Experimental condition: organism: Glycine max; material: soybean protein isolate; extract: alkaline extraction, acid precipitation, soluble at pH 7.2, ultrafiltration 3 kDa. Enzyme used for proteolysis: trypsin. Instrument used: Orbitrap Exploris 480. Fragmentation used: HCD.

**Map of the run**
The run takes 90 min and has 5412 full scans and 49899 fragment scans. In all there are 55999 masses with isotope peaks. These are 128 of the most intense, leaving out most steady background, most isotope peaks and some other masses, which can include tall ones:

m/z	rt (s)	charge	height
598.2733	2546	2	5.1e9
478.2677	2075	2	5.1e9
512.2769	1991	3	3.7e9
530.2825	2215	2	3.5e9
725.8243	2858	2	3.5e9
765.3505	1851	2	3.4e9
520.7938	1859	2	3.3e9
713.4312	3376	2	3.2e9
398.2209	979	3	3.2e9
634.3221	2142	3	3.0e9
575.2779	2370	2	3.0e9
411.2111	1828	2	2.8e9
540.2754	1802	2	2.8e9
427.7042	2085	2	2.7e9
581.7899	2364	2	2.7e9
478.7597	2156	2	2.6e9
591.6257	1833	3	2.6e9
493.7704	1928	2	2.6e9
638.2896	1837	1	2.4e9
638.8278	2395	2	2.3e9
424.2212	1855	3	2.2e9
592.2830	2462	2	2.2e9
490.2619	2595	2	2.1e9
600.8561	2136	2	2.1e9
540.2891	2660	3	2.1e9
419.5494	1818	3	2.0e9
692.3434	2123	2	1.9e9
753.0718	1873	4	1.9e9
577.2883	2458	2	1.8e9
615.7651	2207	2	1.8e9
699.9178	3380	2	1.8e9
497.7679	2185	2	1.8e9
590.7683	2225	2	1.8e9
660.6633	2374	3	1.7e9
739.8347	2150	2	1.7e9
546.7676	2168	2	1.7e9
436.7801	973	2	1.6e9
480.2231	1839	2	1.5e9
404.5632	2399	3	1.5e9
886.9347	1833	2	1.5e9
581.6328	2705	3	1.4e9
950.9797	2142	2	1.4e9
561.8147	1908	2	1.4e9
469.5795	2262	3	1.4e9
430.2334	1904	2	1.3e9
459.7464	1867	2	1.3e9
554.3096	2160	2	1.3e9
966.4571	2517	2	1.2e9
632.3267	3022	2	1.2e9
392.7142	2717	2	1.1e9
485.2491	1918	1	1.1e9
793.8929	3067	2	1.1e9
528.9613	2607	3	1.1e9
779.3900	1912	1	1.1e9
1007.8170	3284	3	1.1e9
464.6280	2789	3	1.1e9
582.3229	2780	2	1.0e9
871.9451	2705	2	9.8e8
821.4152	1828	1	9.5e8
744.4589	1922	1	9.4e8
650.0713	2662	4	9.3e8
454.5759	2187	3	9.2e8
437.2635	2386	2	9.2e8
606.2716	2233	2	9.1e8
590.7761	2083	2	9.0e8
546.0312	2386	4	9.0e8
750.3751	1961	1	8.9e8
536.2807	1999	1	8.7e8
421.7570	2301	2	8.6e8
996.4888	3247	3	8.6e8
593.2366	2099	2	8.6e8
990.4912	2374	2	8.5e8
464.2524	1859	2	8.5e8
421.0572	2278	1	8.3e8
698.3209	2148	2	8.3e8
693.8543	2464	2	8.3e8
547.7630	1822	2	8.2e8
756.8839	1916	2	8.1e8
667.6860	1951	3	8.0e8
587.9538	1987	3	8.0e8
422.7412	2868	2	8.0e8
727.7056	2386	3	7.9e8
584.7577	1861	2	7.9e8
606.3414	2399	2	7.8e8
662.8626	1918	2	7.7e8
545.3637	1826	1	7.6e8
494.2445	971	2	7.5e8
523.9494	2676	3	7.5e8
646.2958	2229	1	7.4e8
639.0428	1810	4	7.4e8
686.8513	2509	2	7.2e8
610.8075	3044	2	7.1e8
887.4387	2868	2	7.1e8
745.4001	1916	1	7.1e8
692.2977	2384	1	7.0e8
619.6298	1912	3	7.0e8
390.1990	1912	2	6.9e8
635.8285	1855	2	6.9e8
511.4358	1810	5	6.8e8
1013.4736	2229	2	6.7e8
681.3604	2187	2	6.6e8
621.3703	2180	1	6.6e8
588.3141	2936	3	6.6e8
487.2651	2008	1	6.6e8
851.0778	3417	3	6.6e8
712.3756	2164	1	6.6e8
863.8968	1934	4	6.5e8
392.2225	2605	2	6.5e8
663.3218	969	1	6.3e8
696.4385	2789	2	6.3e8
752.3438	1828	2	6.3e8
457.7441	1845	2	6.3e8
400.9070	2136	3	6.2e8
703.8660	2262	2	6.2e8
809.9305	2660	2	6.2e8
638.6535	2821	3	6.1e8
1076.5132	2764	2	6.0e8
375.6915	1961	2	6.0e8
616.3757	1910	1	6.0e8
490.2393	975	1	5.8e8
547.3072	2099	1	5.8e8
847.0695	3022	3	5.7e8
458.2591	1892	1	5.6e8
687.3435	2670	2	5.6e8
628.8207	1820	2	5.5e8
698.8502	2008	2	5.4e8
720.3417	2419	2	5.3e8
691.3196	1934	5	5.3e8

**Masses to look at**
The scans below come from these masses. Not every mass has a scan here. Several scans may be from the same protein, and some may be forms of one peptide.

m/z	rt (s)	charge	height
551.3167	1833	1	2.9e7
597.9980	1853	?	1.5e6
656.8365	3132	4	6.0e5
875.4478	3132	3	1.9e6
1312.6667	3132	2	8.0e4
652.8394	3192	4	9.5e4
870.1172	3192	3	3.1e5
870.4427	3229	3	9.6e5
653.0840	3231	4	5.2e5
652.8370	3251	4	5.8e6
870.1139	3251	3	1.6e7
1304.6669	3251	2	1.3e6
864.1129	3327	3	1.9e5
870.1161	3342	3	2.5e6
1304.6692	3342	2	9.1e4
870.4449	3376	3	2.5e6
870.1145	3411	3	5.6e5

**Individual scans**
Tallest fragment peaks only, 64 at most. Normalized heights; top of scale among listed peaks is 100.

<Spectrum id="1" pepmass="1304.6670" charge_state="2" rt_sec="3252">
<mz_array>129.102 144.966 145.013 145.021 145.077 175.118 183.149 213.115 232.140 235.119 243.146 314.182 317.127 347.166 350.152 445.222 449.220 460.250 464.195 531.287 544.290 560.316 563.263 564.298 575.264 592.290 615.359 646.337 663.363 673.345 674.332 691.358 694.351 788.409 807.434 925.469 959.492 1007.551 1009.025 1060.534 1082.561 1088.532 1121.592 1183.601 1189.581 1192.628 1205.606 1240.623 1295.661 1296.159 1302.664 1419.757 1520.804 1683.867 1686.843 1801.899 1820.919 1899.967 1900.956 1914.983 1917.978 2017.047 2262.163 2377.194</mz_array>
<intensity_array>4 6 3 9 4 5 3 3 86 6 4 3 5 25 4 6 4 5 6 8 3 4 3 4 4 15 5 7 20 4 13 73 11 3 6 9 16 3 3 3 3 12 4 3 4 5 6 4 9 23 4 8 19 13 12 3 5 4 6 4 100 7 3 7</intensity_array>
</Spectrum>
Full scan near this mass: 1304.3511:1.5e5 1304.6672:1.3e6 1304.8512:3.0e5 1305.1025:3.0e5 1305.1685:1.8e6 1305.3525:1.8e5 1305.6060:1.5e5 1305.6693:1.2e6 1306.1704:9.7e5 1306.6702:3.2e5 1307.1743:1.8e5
Sequence: KNAMFVPHYTLNANSIIYALN[Deamidated]GR (confidence 0.99)
Matched peaks: {"y1": 175.118, "y2": 232.140, "y3": 347.166, "y4": 460.250, "y5": 531.287, "y6": 694.351, "y7": 807.434, "y9": 1007.551, "y10": 1121.592, "y11": 1192.628, "y13": 1419.757, "y14": 1520.804, "y15": 1683.867, "y16": 1820.919, "y17": 1917.978, "y17++": 959.492, "y18": 2017.047, "y18++": 1009.025, "y19++": 1082.561, "y21++": 1183.601, "y22++": 1240.623, "b2": 243.146, "b3": 314.182, "b4": 445.222, "b5": 592.290, "b6": 691.358, "b7": 788.409, "b8": 925.469, "b9": 1088.532, "b10": 1189.581, "b11": 1302.664, "b16": 1801.899, "b17": 1914.983, "b20": 2262.163, "b21": 2377.194, "y17-H2O": 1899.967, "y17-NH3": 1900.956, "b5-NH3": 575.264, "b6-H2O": 673.345, "b6-NH3": 674.332, "a5": 564.298, "a6": 663.363, "a9": 1060.534, "precursor-H2O++": 1295.661, "precursor-NH3++": 1296.159, "int PH": 235.119, "int NAM": 317.127, "int AMF": 350.152, "int AMFV": 449.220, "int NAMF": 464.195}

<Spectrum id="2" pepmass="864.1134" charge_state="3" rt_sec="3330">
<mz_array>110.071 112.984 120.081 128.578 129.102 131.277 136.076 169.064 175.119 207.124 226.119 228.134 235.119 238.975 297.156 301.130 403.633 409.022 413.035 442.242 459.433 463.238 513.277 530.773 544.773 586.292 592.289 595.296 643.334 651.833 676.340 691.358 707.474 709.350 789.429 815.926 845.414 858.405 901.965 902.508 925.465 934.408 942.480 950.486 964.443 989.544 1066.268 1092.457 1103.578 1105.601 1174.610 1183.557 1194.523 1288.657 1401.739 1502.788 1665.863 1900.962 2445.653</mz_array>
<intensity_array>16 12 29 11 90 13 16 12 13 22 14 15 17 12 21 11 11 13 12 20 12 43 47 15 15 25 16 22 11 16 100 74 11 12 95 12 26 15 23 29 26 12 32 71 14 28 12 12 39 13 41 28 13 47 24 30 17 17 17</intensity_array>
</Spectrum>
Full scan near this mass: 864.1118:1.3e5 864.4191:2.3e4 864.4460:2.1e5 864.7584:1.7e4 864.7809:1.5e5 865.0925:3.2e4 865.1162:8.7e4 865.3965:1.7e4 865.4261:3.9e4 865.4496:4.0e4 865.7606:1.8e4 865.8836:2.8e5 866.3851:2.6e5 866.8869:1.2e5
Relative to scan 1, the neutral mass is about 18.00 Da lighter. The peaks in common include scan 1's b5, b6, b8 and y1. Shifted by that mass: scan 1's y4 to 442.242, y5 to 513.277, y6 to 676.340, y7 to 789.429, y9 to 989.544.
Sequence: KNAMFVPHYTLNANSIIYALN[Ammonia-loss]GR (confidence 0.70)
Matched peaks: {"y1": 175.119, "y4": 442.242, "y5": 513.277, "y6": 676.340, "y7": 789.429, "y8": 902.508, "y9": 989.544, "y10": 1103.578, "y11": 1174.610, "y12": 1288.657, "y13": 1401.739, "y14": 1502.788, "y15": 1665.863, "y16++": 901.965, "y17++": 950.486, "b5": 592.289, "b6": 691.358, "b8": 925.465, "b8++": 463.238, "b9++": 544.773, "b10++": 595.296, "b11++": 651.833, "b2-NH3": 226.119, "b3-NH3": 297.156, "b10-H2O++": 586.292, "b11-NH3++": 643.334, "int PH-CO": 207.124, "int LN": 228.134, "int PH": 235.119, "int HY": 301.130, "imm H": 110.071, "imm F": 120.081, "imm Y": 136.076}

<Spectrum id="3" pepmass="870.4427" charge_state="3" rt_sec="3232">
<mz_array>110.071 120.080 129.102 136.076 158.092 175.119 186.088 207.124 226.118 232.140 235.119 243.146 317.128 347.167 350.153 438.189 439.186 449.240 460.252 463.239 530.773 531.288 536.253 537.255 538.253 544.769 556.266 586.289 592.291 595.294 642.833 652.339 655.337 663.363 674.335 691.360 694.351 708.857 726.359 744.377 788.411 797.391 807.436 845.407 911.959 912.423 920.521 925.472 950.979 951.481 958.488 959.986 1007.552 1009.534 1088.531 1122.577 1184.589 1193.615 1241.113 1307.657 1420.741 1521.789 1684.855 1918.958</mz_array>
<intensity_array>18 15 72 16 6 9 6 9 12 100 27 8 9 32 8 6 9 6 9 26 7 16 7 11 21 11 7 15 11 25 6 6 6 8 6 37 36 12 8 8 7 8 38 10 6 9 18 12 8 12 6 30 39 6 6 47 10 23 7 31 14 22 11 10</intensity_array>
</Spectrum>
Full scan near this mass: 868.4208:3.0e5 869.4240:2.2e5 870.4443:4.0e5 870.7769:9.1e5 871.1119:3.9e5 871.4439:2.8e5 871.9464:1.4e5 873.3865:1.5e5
Compared with scan 1, this peptide measures about 0.99 Da heavier. The peaks in common include scan 1's y1, y2, y3, y4, y5, y6, y7 and y9. Moved by the same mass: scan 1's y10 to 1122.577, y11 to 1193.615, y13 to 1420.741, y14 to 1521.789, y15 to 1684.855.
Sequence: KNAMFVPHYTLNAN[Deamidated]SIIYALN[Deamidated]GR (confidence 0.99)
Matched peaks: {"y1": 175.119, "y2": 232.140, "y3": 347.167, "y4": 460.252, "y5": 531.288, "y6": 694.351, "y7": 807.436, "y8": 920.521, "y9": 1007.552, "y10": 1122.577, "y11": 1193.615, "y12": 1307.657, "y13": 1420.741, "y14": 1521.789, "y15": 1684.855, "y17": 1918.958, "y17++": 959.986, "y22++": 1241.113, "b2": 243.146, "b5": 592.291, "b6": 691.360, "b7": 788.411, "b8": 925.472, "b8++": 463.239, "b9": 1088.531, "b9++": 544.769, "b10++": 595.294, "b12++": 708.857, "b13++": 744.377, "b15++": 845.407, "b17++": 958.488, "y1-NH3": 158.092, "y17-H2O++": 950.979, "y17-NH3++": 951.481, "b2-NH3": 226.118, "b6-NH3": 674.335, "b9-NH3++": 536.253, "b10-H2O++": 586.289, "b11-H2O++": 642.833, "a6": 663.363, "int NA": 186.088, "int PH-CO": 207.124, "int PH": 235.119, "int NAM": 317.128, "int AMF": 350.153, "int PHYTLN": 726.359, "imm H": 110.071, "imm F": 120.080, "imm Y": 136.076}

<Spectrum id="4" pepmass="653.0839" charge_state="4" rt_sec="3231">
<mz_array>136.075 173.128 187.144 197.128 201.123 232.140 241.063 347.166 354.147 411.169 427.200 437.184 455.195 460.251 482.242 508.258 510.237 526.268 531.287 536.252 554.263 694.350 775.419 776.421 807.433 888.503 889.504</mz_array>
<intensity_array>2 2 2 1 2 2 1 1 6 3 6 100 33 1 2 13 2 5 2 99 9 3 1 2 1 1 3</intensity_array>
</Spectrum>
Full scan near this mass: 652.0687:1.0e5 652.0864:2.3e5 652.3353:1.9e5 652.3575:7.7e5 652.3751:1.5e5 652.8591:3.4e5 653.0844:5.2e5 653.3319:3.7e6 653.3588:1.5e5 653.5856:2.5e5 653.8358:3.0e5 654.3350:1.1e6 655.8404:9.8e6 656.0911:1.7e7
Sequence: KN[Deamidated]AMFVPHYTLNANSIIYALN[Deamidated]GR (confidence 0.30); KNAMFVPHYTLN[Deamidated]ANSIIYALN[Deamidated]GR (confidence 0.25); KNAMFVPHYTLNAN[Deamidated]SIIYALN[Deamidated]GR (confidence 0.25)
The peaks do not settle the modification site.
Matched peaks under the best match: {"y2": 232.140, "y3": 347.166, "y4": 460.251, "y5": 531.287, "y6": 694.350, "y7": 807.433, "b9-H2O++": 536.252, "imm Y": 136.075}

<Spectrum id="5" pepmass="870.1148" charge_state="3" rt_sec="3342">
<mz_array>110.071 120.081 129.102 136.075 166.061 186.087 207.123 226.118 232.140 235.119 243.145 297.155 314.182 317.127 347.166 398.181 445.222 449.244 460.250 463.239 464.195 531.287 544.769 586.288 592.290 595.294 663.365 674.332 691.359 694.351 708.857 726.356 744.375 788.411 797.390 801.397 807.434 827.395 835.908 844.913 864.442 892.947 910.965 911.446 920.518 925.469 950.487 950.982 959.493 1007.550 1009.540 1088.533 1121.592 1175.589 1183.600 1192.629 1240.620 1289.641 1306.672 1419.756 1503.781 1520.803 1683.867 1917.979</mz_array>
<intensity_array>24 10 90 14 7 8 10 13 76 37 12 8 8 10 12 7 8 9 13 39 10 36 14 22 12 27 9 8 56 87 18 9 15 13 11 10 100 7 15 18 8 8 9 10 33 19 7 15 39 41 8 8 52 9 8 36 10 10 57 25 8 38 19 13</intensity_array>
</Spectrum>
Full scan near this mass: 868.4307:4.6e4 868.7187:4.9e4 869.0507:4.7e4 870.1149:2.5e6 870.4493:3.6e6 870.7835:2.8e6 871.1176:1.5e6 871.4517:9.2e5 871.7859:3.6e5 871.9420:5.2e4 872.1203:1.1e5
Same neutral mass as scan 1, in a different charge state. Shared peaks include that scan's y11, y13, y14, y15, y17, y17++, y21++ and y22++.
Sequence: KNAMFVPHYTLNANSIIYALN[Deamidated]GR (confidence 0.99)
Matched peaks: {"y2": 232.140, "y3": 347.166, "y4": 460.250, "y5": 531.287, "y6": 694.351, "y7": 807.434, "y8": 920.518, "y9": 1007.550, "y10": 1121.592, "y11": 1192.629, "y12": 1306.672, "y13": 1419.756, "y14": 1520.803, "y15": 1683.867, "y16++": 910.965, "y17": 1917.979, "y17++": 959.493, "y21++": 1183.600, "y22++": 1240.620, "b2": 243.145, "b3": 314.182, "b4": 445.222, "b5": 592.290, "b6": 691.359, "b7": 788.411, "b8": 925.469, "b8++": 463.239, "b9": 1088.533, "b9++": 544.769, "b10++": 595.294, "b12++": 708.857, "b13++": 744.375, "b14++": 801.397, "b15++": 844.913, "y12-NH3": 1289.641, "y14-NH3": 1503.781, "y17-H2O++": 950.487, "y17-NH3++": 950.982, "b2-NH3": 226.118, "b3-NH3": 297.155, "b6-NH3": 674.332, "b10-H2O++": 586.288, "b15-H2O++": 835.908, "b16-NH3++": 892.947, "a6": 663.365, "precursor-NH3+++": 864.442, "int NA": 186.087, "int PH-CO": 207.123, "int PH": 235.119, "int NAM": 317.127, "int PHY": 398.181, "int NAMF": 464.195, "int PHYTLN": 726.356, "imm H": 110.071, "imm F": 120.081, "imm Y": 136.075}

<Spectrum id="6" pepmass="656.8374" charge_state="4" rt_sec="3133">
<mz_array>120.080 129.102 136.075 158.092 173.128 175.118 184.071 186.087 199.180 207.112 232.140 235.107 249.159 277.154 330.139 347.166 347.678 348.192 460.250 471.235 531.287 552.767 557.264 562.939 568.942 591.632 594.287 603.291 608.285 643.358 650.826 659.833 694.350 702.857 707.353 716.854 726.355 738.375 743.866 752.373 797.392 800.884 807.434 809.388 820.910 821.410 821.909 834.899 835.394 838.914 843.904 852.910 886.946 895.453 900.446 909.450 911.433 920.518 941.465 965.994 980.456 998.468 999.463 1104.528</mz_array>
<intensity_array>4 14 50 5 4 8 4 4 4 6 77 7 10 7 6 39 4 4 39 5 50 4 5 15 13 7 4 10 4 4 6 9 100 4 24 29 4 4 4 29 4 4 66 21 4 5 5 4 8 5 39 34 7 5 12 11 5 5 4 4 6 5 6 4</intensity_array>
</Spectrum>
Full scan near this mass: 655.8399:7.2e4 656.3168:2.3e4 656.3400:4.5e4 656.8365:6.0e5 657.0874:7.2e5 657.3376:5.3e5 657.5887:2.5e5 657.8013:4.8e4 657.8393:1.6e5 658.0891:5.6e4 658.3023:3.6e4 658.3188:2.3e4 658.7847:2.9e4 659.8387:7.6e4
Relative to scan 3, the neutral mass is about 15.01 Da heavier. Shared peaks include scan 3's y1, y2, y3, y4, y5, y6, y7 and y8. Shifted by that mass, divided by the ion's charge: scan 3's b15++ to 852.910, b17++ to 965.994.
Sequence: KNAM[Oxidation]FVPHYTLNANSIIYALN[Deamidated]GR (confidence 0.99)
Matched peaks: {"y1": 175.118, "y2": 232.140, "y3": 347.166, "y4": 460.250, "y5": 531.287, "y6": 694.350, "y6++": 347.678, "y7": 807.434, "y8": 920.518, "b5": 608.285, "b6": 707.353, "b8": 941.465, "b8++": 471.235, "b9": 1104.528, "b9++": 552.767, "b10++": 603.291, "b11++": 659.833, "b12++": 716.854, "b13++": 752.373, "b14++": 809.388, "b15++": 852.910, "b15+++": 568.942, "b16++": 909.450, "b17++": 965.994, "y1-NH3": 158.092, "y3-NH3": 330.139, "b6-CH4SO": 643.358, "b10-H2O++": 594.287, "b11-H2O++": 650.826, "b13-NH3++": 743.866, "b14-NH3++": 800.884, "b15-H2O++": 843.904, "b16-H2O++": 900.446, "int NA": 186.087, "int YA-CO": 207.112, "int YA": 235.107, "int IY-CO": 249.159, "int IY": 277.154, "int IYA": 348.192, "int PHYTLN": 726.355, "imm F": 120.080, "imm Y": 136.075}

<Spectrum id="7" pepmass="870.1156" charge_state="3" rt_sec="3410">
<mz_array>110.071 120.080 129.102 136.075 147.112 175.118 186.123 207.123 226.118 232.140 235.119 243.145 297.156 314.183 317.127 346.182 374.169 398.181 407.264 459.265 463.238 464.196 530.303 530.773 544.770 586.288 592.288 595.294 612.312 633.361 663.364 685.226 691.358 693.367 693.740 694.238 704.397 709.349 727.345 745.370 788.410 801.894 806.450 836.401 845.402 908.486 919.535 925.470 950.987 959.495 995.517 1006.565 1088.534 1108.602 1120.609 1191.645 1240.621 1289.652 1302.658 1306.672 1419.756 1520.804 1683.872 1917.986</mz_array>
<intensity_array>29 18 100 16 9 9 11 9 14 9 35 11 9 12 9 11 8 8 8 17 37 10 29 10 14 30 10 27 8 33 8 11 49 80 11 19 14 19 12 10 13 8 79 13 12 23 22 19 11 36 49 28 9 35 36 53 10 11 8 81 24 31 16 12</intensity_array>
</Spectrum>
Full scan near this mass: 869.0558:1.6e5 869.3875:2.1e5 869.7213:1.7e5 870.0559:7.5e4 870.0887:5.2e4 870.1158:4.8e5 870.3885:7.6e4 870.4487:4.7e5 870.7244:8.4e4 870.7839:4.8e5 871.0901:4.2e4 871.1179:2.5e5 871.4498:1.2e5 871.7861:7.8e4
Same precursor as scan 5. A modification may sit on another residue here, which would move the fragments between the two sites. The peaks in common include that scan's y2, y12, y13, y14, y15, y17, y17++ and y22++.
Sequence: KNAMFVPHYTLN[Deamidated]ANSIIYALNGR (confidence 0.99)
Matched peaks: {"y1": 175.118, "y2": 232.140, "y3": 346.182, "y4": 459.265, "y5": 530.303, "y6": 693.367, "y7": 806.450, "y8": 919.535, "y9": 1006.565, "y10": 1120.609, "y11": 1191.645, "y12": 1306.672, "y13": 1419.756, "y14": 1520.804, "y15": 1683.872, "y17": 1917.986, "y17++": 959.495, "y22++": 1240.621, "b2": 243.145, "b3": 314.183, "b5": 592.288, "b6": 691.358, "b7": 788.410, "b8": 925.470, "b8++": 463.238, "b9": 1088.534, "b9++": 544.770, "b10++": 595.294, "b11": 1302.658, "b12++": 709.349, "b14++": 801.894, "b15++": 845.402, "y12-NH3": 1289.652, "y17-NH3++": 950.987, "b2-NH3": 226.118, "b3-NH3": 297.156, "b10-H2O++": 586.288, "b15-H2O++": 836.401, "a6": 663.364, "int PH-CO": 207.123, "int PH": 235.119, "int NAM": 317.127, "int PHY": 398.181, "int NAMF": 464.196, "int PHYTL": 612.312, "int PHYTLN[Deamidated]": 727.345, "imm H": 110.071, "imm F": 120.080, "imm Y": 136.075}

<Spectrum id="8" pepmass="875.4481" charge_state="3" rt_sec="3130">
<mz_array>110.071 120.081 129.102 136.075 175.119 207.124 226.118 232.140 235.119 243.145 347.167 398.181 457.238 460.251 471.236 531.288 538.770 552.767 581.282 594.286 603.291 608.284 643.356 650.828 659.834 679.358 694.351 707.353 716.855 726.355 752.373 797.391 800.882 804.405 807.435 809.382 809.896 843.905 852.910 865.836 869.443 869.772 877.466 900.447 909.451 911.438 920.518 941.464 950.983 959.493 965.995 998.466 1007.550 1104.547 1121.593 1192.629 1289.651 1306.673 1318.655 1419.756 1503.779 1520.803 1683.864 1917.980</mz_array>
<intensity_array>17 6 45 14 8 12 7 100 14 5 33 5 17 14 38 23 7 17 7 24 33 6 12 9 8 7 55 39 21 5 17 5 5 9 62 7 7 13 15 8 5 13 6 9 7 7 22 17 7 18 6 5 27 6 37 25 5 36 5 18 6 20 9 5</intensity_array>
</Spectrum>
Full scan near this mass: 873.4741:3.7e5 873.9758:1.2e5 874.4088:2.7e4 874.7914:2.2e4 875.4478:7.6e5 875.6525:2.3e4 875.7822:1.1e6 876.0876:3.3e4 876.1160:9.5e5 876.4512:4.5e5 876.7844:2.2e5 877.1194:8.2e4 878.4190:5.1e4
The same neutral mass as scan 6, at another charge and at about the same time. Shared peaks include scan 6's y1, y2, y3, y4, y5, y6, y7 and y8.
Sequence: KNAM[Oxidation]FVPHYTLNANSIIYALN[Deamidated]GR (confidence 0.99)
Matched peaks: {"y1": 175.119, "y2": 232.140, "y3": 347.167, "y4": 460.251, "y5": 531.288, "y6": 694.351, "y7": 807.435, "y8": 920.518, "y9": 1007.550, "y10": 1121.593, "y11": 1192.629, "y12": 1306.673, "y13": 1419.756, "y14": 1520.803, "y15": 1683.864, "y17": 1917.980, "y17++": 959.493, "b2": 243.145, "b5": 608.284, "b6": 707.353, "b7": 804.405, "b8": 941.464, "b8++": 471.236, "b9++": 552.767, "b10++": 603.291, "b11": 1318.655, "b11++": 659.834, "b12++": 716.855, "b13++": 752.373, "b15++": 852.910, "b16++": 909.451, "b17++": 965.995, "y12-NH3": 1289.651, "y14-NH3": 1503.779, "y17-NH3++": 950.983, "b2-NH3": 226.118, "b6-CH4SO": 643.356, "b8-CH4SO": 877.466, "b10-H2O++": 594.286, "b11-H2O++": 650.828, "b14-NH3++": 800.882, "b15-H2O++": 843.905, "b16-H2O++": 900.447, "a6": 679.358, "precursor-H2O+++": 869.443, "precursor-NH3+++": 869.772, "int PH-CO": 207.124, "int PH": 235.119, "int PHY": 398.181, "int PHYTLN": 726.355, "imm H": 110.071, "imm F": 120.081, "imm Y": 136.075}

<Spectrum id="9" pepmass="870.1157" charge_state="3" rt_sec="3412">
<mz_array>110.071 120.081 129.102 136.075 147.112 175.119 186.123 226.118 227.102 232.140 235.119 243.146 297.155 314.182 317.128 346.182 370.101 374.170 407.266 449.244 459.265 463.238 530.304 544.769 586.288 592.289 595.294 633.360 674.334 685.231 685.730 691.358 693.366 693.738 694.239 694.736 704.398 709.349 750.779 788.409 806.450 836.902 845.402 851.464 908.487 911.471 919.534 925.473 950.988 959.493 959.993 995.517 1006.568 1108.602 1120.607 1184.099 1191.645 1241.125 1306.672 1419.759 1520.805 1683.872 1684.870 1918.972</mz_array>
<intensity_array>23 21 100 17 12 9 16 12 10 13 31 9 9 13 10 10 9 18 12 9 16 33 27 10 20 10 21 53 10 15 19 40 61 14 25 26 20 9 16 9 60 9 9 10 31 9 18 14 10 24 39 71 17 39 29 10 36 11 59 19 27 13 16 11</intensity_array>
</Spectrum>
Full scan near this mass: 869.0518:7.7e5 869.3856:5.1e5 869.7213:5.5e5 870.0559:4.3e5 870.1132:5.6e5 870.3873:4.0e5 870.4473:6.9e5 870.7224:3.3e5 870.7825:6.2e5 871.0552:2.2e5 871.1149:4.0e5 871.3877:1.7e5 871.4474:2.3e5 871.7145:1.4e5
Same precursor as scan 7 and at about the same time. Recurring here: scan 7's y9, y10, y11, y12, y13, y14, y15 and y17++.
Sequence: KNAMFVPHYTLN[Deamidated]ANSIIYALNGR (confidence 0.99)
Matched peaks: {"y1": 175.119, "y2": 232.140, "y3": 346.182, "y4": 459.265, "y5": 530.304, "y6": 693.366, "y7": 806.450, "y8": 919.534, "y9": 1006.568, "y10": 1120.607, "y11": 1191.645, "y12": 1306.672, "y13": 1419.759, "y14": 1520.805, "y15": 1683.872, "y17++": 959.493, "b2": 243.146, "b3": 314.182, "b5": 592.289, "b6": 691.358, "b7": 788.409, "b8": 925.473, "b8++": 463.238, "b9++": 544.769, "b10++": 595.294, "b12++": 709.349, "b15++": 845.402, "y17-NH3++": 950.988, "b2-NH3": 226.118, "b3-NH3": 297.155, "b6-NH3": 674.334, "b10-H2O++": 586.288, "int PH": 235.119, "int NAM": 317.128, "imm H": 110.071, "imm F": 120.081, "imm Y": 136.075, "y17++ isotope": 959.993, "y15 isotope": 1684.870}

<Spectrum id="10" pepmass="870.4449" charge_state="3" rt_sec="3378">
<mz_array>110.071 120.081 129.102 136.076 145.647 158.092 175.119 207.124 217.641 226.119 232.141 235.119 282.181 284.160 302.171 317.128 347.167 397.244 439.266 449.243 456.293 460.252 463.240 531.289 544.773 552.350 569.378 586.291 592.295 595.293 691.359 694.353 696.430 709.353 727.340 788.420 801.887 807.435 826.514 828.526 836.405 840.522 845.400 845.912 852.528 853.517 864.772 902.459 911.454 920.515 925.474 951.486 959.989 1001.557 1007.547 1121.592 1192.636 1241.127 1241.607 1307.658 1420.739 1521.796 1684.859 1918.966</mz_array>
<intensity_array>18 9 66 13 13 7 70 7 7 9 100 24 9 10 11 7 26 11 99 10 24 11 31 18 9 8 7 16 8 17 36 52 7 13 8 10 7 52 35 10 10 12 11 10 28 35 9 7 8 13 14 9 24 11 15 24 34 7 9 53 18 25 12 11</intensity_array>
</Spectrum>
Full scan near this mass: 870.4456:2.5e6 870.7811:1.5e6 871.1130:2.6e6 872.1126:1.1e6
The same precursor as scan 3, but 2 min later. A modification may sit on another residue here, which would move the fragments between the two sites. Recurring here: that scan's y9, y12, y13, y14, y15, y17, y17++ and y22++.
Sequence: KNAMFVPHYTLN[Deamidated]ANSIIYALN[Deamidated]GR (confidence 0.99)
Matched peaks: {"y1": 175.119, "y2": 232.141, "y3": 347.167, "y4": 460.252, "y5": 531.289, "y6": 694.353, "y7": 807.435, "y8": 920.515, "y9": 1007.547, "y10": 1121.592, "y11": 1192.636, "y12": 1307.658, "y13": 1420.739, "y14": 1521.796, "y15": 1684.859, "y16++": 911.454, "y17": 1918.966, "y17++": 959.989, "y22++": 1241.127, "b5": 592.295, "b6": 691.359, "b7": 788.420, "b8": 925.474, "b8++": 463.240, "b9++": 544.773, "b10++": 595.293, "b12++": 709.353, "b14++": 801.887, "b15++": 845.400, "y1-NH3": 158.092, "y16-H2O++": 902.459, "y17-NH3++": 951.486, "b2-NH3": 226.119, "b10-H2O++": 586.291, "b15-H2O++": 836.405, "precursor-NH3+++": 864.772, "int PH-CO": 207.124, "int PH": 235.119, "int NAM": 317.128, "int PHYTLN[Deamidated]": 727.340, "imm H": 110.071, "imm F": 120.081, "imm Y": 136.076}

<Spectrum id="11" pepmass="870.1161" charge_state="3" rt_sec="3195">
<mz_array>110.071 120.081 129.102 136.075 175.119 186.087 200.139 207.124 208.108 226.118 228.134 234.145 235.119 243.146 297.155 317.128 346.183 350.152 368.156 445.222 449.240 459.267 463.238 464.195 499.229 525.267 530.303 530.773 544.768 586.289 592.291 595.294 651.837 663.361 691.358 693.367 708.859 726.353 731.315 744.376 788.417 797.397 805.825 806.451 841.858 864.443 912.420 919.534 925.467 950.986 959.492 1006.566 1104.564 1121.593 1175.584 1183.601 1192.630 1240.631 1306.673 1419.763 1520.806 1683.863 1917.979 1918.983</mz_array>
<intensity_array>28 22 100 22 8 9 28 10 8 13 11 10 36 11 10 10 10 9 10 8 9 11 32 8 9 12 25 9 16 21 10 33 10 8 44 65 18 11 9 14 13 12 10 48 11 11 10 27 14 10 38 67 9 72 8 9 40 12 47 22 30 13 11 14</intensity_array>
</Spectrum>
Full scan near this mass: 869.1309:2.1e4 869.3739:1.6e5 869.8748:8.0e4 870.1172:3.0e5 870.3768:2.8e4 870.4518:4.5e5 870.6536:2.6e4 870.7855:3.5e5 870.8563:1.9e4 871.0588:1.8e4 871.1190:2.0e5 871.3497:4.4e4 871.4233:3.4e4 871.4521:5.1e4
Same precursor as scan 9, but 4 min earlier. A modification may sit on another residue here, which would move the fragments between the two sites. Recurring here: that scan's y7, y8, y9, y12, y13, y14, y15 and y17++.
Sequence: KNAMFVPHYTLNAN[Deamidated]SIIYALNGR (confidence 0.99)
Matched peaks: {"y1": 175.119, "y3": 346.183, "y4": 459.267, "y5": 530.303, "y6": 693.367, "y7": 806.451, "y8": 919.534, "y9": 1006.566, "y10": 1121.593, "y11": 1192.630, "y12": 1306.673, "y13": 1419.763, "y14": 1520.806, "y15": 1683.863, "y17": 1917.979, "y17++": 959.492, "y21++": 1183.601, "y22++": 1240.631, "b2": 243.146, "b4": 445.222, "b5": 592.291, "b6": 691.358, "b7": 788.417, "b8": 925.467, "b8++": 463.238, "b9++": 544.768, "b10++": 595.294, "b11++": 651.837, "b12++": 708.859, "b13++": 744.376, "y10-NH3": 1104.564, "y17-NH3++": 950.986, "b2-NH3": 226.118, "b3-NH3": 297.155, "b10-H2O++": 586.289, "a6": 663.361, "precursor-NH3+++": 864.443, "int NA": 186.087, "int LN-CO": 200.139, "int PH-CO": 207.124, "int LN": 228.134, "int PH": 235.119, "int NAM": 317.128, "int AMF": 350.152, "int NAMF": 464.195, "int PHYT": 499.229, "int PHYTLN": 726.353, "imm H": 110.071, "imm F": 120.081, "imm Y": 136.075, "y17 isotope": 1918.983}

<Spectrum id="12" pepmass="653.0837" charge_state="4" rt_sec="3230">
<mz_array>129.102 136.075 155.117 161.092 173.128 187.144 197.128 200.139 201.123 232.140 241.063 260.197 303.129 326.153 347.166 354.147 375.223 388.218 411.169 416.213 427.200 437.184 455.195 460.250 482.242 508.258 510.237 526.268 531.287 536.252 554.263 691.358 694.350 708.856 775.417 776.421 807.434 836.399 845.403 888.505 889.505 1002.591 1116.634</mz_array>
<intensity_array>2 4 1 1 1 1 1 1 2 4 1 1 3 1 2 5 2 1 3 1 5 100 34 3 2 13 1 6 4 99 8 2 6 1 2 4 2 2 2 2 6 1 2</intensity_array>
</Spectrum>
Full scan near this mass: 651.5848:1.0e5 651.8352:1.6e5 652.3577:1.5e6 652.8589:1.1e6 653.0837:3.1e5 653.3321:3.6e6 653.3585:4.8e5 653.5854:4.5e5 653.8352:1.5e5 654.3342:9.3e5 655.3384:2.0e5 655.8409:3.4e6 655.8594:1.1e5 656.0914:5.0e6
Same neutral mass as scan 3, at another charge and at about the same time. Recurring here: scan 3's b12++, b15++, y2, y3, y4, y5, y6 and y7.
Sequence: KNAMFVPHYTLNAN[Deamidated]SIIYALN[Deamidated]GR (confidence 0.75); KNAMFVPHYTLN[Deamidated]ANSIIYALN[Deamidated]GR (confidence 0.10)
The peaks do not settle the modification site.
Matched peaks under the best match: {"y2": 232.140, "y3": 347.166, "y4": 460.250, "y5": 531.287, "y6": 694.350, "y7": 807.434, "b6": 691.358, "b12++": 708.856, "b15++": 845.403, "b9-NH3++": 536.252, "b15-H2O++": 836.399, "imm Y": 136.075}

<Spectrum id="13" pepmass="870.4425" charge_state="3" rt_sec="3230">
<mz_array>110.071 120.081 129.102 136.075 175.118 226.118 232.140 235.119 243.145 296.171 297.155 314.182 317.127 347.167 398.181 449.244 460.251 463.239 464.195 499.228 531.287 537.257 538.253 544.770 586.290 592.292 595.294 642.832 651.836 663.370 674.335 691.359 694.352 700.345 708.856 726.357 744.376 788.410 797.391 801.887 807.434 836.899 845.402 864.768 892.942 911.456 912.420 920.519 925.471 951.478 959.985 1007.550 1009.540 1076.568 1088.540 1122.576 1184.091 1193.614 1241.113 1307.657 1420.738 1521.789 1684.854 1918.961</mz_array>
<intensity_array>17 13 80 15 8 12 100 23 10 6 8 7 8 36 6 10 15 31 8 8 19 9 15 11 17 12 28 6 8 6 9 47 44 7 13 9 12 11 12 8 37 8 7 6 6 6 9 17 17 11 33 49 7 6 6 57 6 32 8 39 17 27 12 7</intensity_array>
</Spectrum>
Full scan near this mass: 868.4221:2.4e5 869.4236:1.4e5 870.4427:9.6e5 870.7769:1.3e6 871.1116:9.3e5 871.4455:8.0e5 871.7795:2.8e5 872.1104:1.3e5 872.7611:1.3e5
The same precursor as scan 3 and at about the same time. The peaks in common include that scan's y11, y12, y13, y14, y15, y17, y17++ and y22++.
Sequence: KNAMFVPHYTLNAN[Deamidated]SIIYALN[Deamidated]GR (confidence 0.99)
Matched peaks: {"y1": 175.118, "y2": 232.140, "y3": 347.167, "y4": 460.251, "y5": 531.287, "y6": 694.352, "y7": 807.434, "y8": 920.519, "y9": 1007.550, "y10": 1122.576, "y11": 1193.614, "y12": 1307.657, "y13": 1420.738, "y14": 1521.789, "y15": 1684.854, "y16++": 911.456, "y17": 1918.961, "y17++": 959.985, "y21++": 1184.091, "y22++": 1241.113, "b2": 243.145, "b3": 314.182, "b5": 592.292, "b6": 691.359, "b7": 788.410, "b8": 925.471, "b8++": 463.239, "b9": 1088.540, "b9++": 544.770, "b10++": 595.294, "b11++": 651.836, "b12++": 708.856, "b13++": 744.376, "b14++": 801.887, "b15++": 845.402, "y17-NH3++": 951.478, "b2-NH3": 226.118, "b3-H2O": 296.171, "b3-NH3": 297.155, "b6-NH3": 674.335, "b10-H2O++": 586.290, "b11-H2O++": 642.832, "b12-NH3++": 700.345, "b15-NH3++": 836.899, "b16-H2O++": 892.942, "precursor-NH3+++": 864.768, "int PH": 235.119, "int NAM": 317.127, "int PHY": 398.181, "int NAMF": 464.195, "int PHYT": 499.228, "int PHYTLN": 726.357, "imm H": 110.071, "imm F": 120.081, "imm Y": 136.075}

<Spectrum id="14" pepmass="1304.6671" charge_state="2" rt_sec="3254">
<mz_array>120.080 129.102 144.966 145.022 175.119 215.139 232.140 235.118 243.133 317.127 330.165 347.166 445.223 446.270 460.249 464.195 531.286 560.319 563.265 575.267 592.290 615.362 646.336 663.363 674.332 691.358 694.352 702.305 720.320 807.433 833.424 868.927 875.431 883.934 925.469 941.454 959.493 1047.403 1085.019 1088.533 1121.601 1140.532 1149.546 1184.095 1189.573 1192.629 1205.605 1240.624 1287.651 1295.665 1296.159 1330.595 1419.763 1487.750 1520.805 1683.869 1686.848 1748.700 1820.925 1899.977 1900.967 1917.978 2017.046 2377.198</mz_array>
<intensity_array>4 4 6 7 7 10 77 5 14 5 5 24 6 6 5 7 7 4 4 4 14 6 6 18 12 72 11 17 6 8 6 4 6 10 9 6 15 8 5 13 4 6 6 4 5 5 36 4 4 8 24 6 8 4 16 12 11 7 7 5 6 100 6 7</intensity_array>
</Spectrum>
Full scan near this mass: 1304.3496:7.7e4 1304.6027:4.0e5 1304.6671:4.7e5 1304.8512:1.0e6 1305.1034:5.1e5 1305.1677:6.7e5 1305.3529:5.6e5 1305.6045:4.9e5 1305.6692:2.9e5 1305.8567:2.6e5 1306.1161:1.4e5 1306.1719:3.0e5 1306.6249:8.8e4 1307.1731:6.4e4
The same precursor as scan 1 and at about the same time. The peaks in common include scan 1's y13, y14, y15, y16, y17, y17++, y18 and y22++.
Sequence: KNAMFVPHYTLNANSIIYALN[Deamidated]GR (confidence 0.99)
Matched peaks: {"y1": 175.119, "y2": 232.140, "y3": 347.166, "y4": 460.249, "y5": 531.286, "y6": 694.352, "y7": 807.433, "y10": 1121.601, "y11": 1192.629, "y13": 1419.763, "y14": 1520.805, "y15": 1683.869, "y16": 1820.925, "y17": 1917.978, "y17++": 959.493, "y18": 2017.046, "y22++": 1240.624, "b4": 445.223, "b5": 592.290, "b6": 691.358, "b8": 925.469, "b9": 1088.533, "b10": 1189.573, "b13": 1487.750, "b21": 2377.198, "y15-H2O++": 833.424, "y17-H2O": 1899.977, "y17-NH3": 1900.967, "b5-NH3": 575.267, "b6-NH3": 674.332, "a6": 663.363, "precursor-H2O++": 1295.665, "precursor-NH3++": 1296.159, "int TL": 215.139, "int PH": 235.118, "int NAM": 317.127, "int NAMF": 464.195, "imm F": 120.080}

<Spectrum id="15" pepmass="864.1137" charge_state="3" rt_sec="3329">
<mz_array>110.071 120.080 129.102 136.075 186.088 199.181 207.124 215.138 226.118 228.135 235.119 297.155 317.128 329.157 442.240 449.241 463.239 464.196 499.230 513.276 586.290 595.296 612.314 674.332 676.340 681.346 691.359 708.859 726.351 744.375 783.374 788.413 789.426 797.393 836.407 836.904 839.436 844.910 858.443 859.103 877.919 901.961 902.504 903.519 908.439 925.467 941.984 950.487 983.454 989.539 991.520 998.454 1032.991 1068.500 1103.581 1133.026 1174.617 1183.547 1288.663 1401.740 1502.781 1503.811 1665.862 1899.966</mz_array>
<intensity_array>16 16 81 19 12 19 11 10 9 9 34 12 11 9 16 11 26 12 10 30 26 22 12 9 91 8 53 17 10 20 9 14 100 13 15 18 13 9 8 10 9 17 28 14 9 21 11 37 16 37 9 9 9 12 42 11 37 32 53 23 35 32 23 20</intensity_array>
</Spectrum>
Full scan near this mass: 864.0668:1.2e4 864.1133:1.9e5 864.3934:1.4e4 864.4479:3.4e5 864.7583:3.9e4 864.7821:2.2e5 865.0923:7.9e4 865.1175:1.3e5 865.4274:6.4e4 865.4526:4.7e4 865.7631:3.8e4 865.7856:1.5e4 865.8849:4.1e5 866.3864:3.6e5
Compared with scan 1, the neutral mass is about 18.00 Da lighter. The peaks in common include that scan's b6, b7 and b8. Moved by the same mass: that scan's y3 to 329.157, y4 to 442.240, y5 to 513.276, y6 to 676.340, y7 to 789.426.
Sequence: KNAMFVPHYTLNANSIIYALN[Ammonia-loss]GR (confidence 0.70)
Matched peaks: {"y3": 329.157, "y4": 442.240, "y5": 513.276, "y6": 676.340, "y7": 789.426, "y8": 902.504, "y9": 989.539, "y10": 1103.581, "y11": 1174.617, "y12": 1288.663, "y13": 1401.740, "y14": 1502.781, "y15": 1665.862, "y16++": 901.961, "y17": 1899.966, "y17++": 950.487, "b6": 691.359, "b7": 788.413, "b8": 925.467, "b8++": 463.239, "b10++": 595.296, "b12++": 708.859, "b13++": 744.375, "b15++": 844.910, "y17-NH3++": 941.984, "b2-NH3": 226.118, "b3-NH3": 297.155, "b6-NH3": 674.332, "b8-NH3": 908.439, "b10-H2O++": 586.290, "b15-NH3++": 836.407, "precursor-NH3+++": 858.443, "int NA": 186.088, "int PH-CO": 207.124, "int TL": 215.138, "int LN": 228.135, "int PH": 235.119, "int NAM": 317.128, "int NAMF": 464.196, "int PHYT": 499.230, "int PHYTL": 612.314, "int PHYTLN": 726.351, "imm H": 110.071, "imm F": 120.080, "imm Y": 136.075, "b15-NH3++ isotope": 836.904}

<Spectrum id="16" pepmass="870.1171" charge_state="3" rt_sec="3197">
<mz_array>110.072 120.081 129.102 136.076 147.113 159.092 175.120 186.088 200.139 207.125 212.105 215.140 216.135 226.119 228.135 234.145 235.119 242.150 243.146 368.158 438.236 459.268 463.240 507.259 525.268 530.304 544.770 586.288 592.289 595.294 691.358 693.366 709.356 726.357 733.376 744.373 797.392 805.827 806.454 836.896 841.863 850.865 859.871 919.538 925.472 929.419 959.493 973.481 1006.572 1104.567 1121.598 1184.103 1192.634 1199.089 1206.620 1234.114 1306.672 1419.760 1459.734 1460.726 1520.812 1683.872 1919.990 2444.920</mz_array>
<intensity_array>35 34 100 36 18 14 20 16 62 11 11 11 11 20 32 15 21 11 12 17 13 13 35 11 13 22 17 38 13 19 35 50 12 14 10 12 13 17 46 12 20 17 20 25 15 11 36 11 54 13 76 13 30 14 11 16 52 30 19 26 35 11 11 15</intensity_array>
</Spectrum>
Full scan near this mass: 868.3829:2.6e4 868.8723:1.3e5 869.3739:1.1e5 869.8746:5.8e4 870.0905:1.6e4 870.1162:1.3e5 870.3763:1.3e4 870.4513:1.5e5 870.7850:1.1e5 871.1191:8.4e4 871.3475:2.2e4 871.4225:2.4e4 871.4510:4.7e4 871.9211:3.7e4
The same precursor as scan 11 and at about the same time. Shared peaks include that scan's y9, y10, y11, y12, y13, y14, y15 and y17++.
Sequence: KNAMFVPHYTLNAN[Deamidated]SIIYALNGR (confidence 0.99)
Matched peaks: {"y1": 175.120, "y4": 459.268, "y5": 530.304, "y6": 693.366, "y7": 806.454, "y8": 919.538, "y9": 1006.572, "y10": 1121.598, "y11": 1192.634, "y12": 1306.672, "y13": 1419.760, "y14": 1520.812, "y15": 1683.872, "y17++": 959.493, "b2": 243.146, "b5": 592.289, "b6": 691.358, "b8": 925.472, "b8++": 463.240, "b9++": 544.770, "b10++": 595.294, "b13++": 744.373, "y10-NH3": 1104.567, "b2-NH3": 226.119, "b10-H2O++": 586.288, "b15-NH3++": 836.896, "int NA": 186.088, "int LN-CO": 200.139, "int PH-CO": 207.125, "int TL": 215.140, "int LN": 228.135, "int PH": 235.119, "int PHYTLN": 726.357, "imm H": 110.072, "imm F": 120.081, "imm Y": 136.076}

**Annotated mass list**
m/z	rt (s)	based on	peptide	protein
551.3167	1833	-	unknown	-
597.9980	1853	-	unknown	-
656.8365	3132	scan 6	KNAM[Oxidation]FVPHYTLNANSIIYALN[Deamidated]GR	GY2
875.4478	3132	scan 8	KNAM[Oxidation]FVPHYTLNANSIIYALN[Deamidated]GR	GY2
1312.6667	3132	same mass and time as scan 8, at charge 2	KNAM[Oxidation]FVPHYTLNANSIIYALN[Deamidated]GR	GY2
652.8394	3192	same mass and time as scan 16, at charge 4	KNAMFVPHYTLNAN[Deamidated]SIIYALNGR	GY2
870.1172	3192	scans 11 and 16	KNAMFVPHYTLNAN[Deamidated]SIIYALNGR	GY2
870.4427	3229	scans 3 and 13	KNAMFVPHYTLNAN[Deamidated]SIIYALN[Deamidated]GR	GY2
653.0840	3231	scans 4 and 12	KNAMFVPHYTLNAN[Deamidated]SIIYALN[Deamidated]GR (site uncertain)	GY2
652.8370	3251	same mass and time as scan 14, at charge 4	KNAMFVPHYTLNANSIIYALN[Deamidated]GR	GY2
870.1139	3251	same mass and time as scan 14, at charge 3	KNAMFVPHYTLNANSIIYALN[Deamidated]GR	GY2
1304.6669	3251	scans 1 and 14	KNAMFVPHYTLNANSIIYALN[Deamidated]GR	GY2
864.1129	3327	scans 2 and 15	KNAMFVPHYTLNANSIIYALN[Ammonia-loss]GR (uncertain)	GY2, if the peptide is right
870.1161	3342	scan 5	KNAMFVPHYTLNANSIIYALN[Deamidated]GR	GY2
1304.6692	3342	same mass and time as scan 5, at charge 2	KNAMFVPHYTLNANSIIYALN[Deamidated]GR	GY2
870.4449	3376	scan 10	KNAMFVPHYTLN[Deamidated]ANSIIYALN[Deamidated]GR	GY2
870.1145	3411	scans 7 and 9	KNAMFVPHYTLN[Deamidated]ANSIIYALNGR	GY2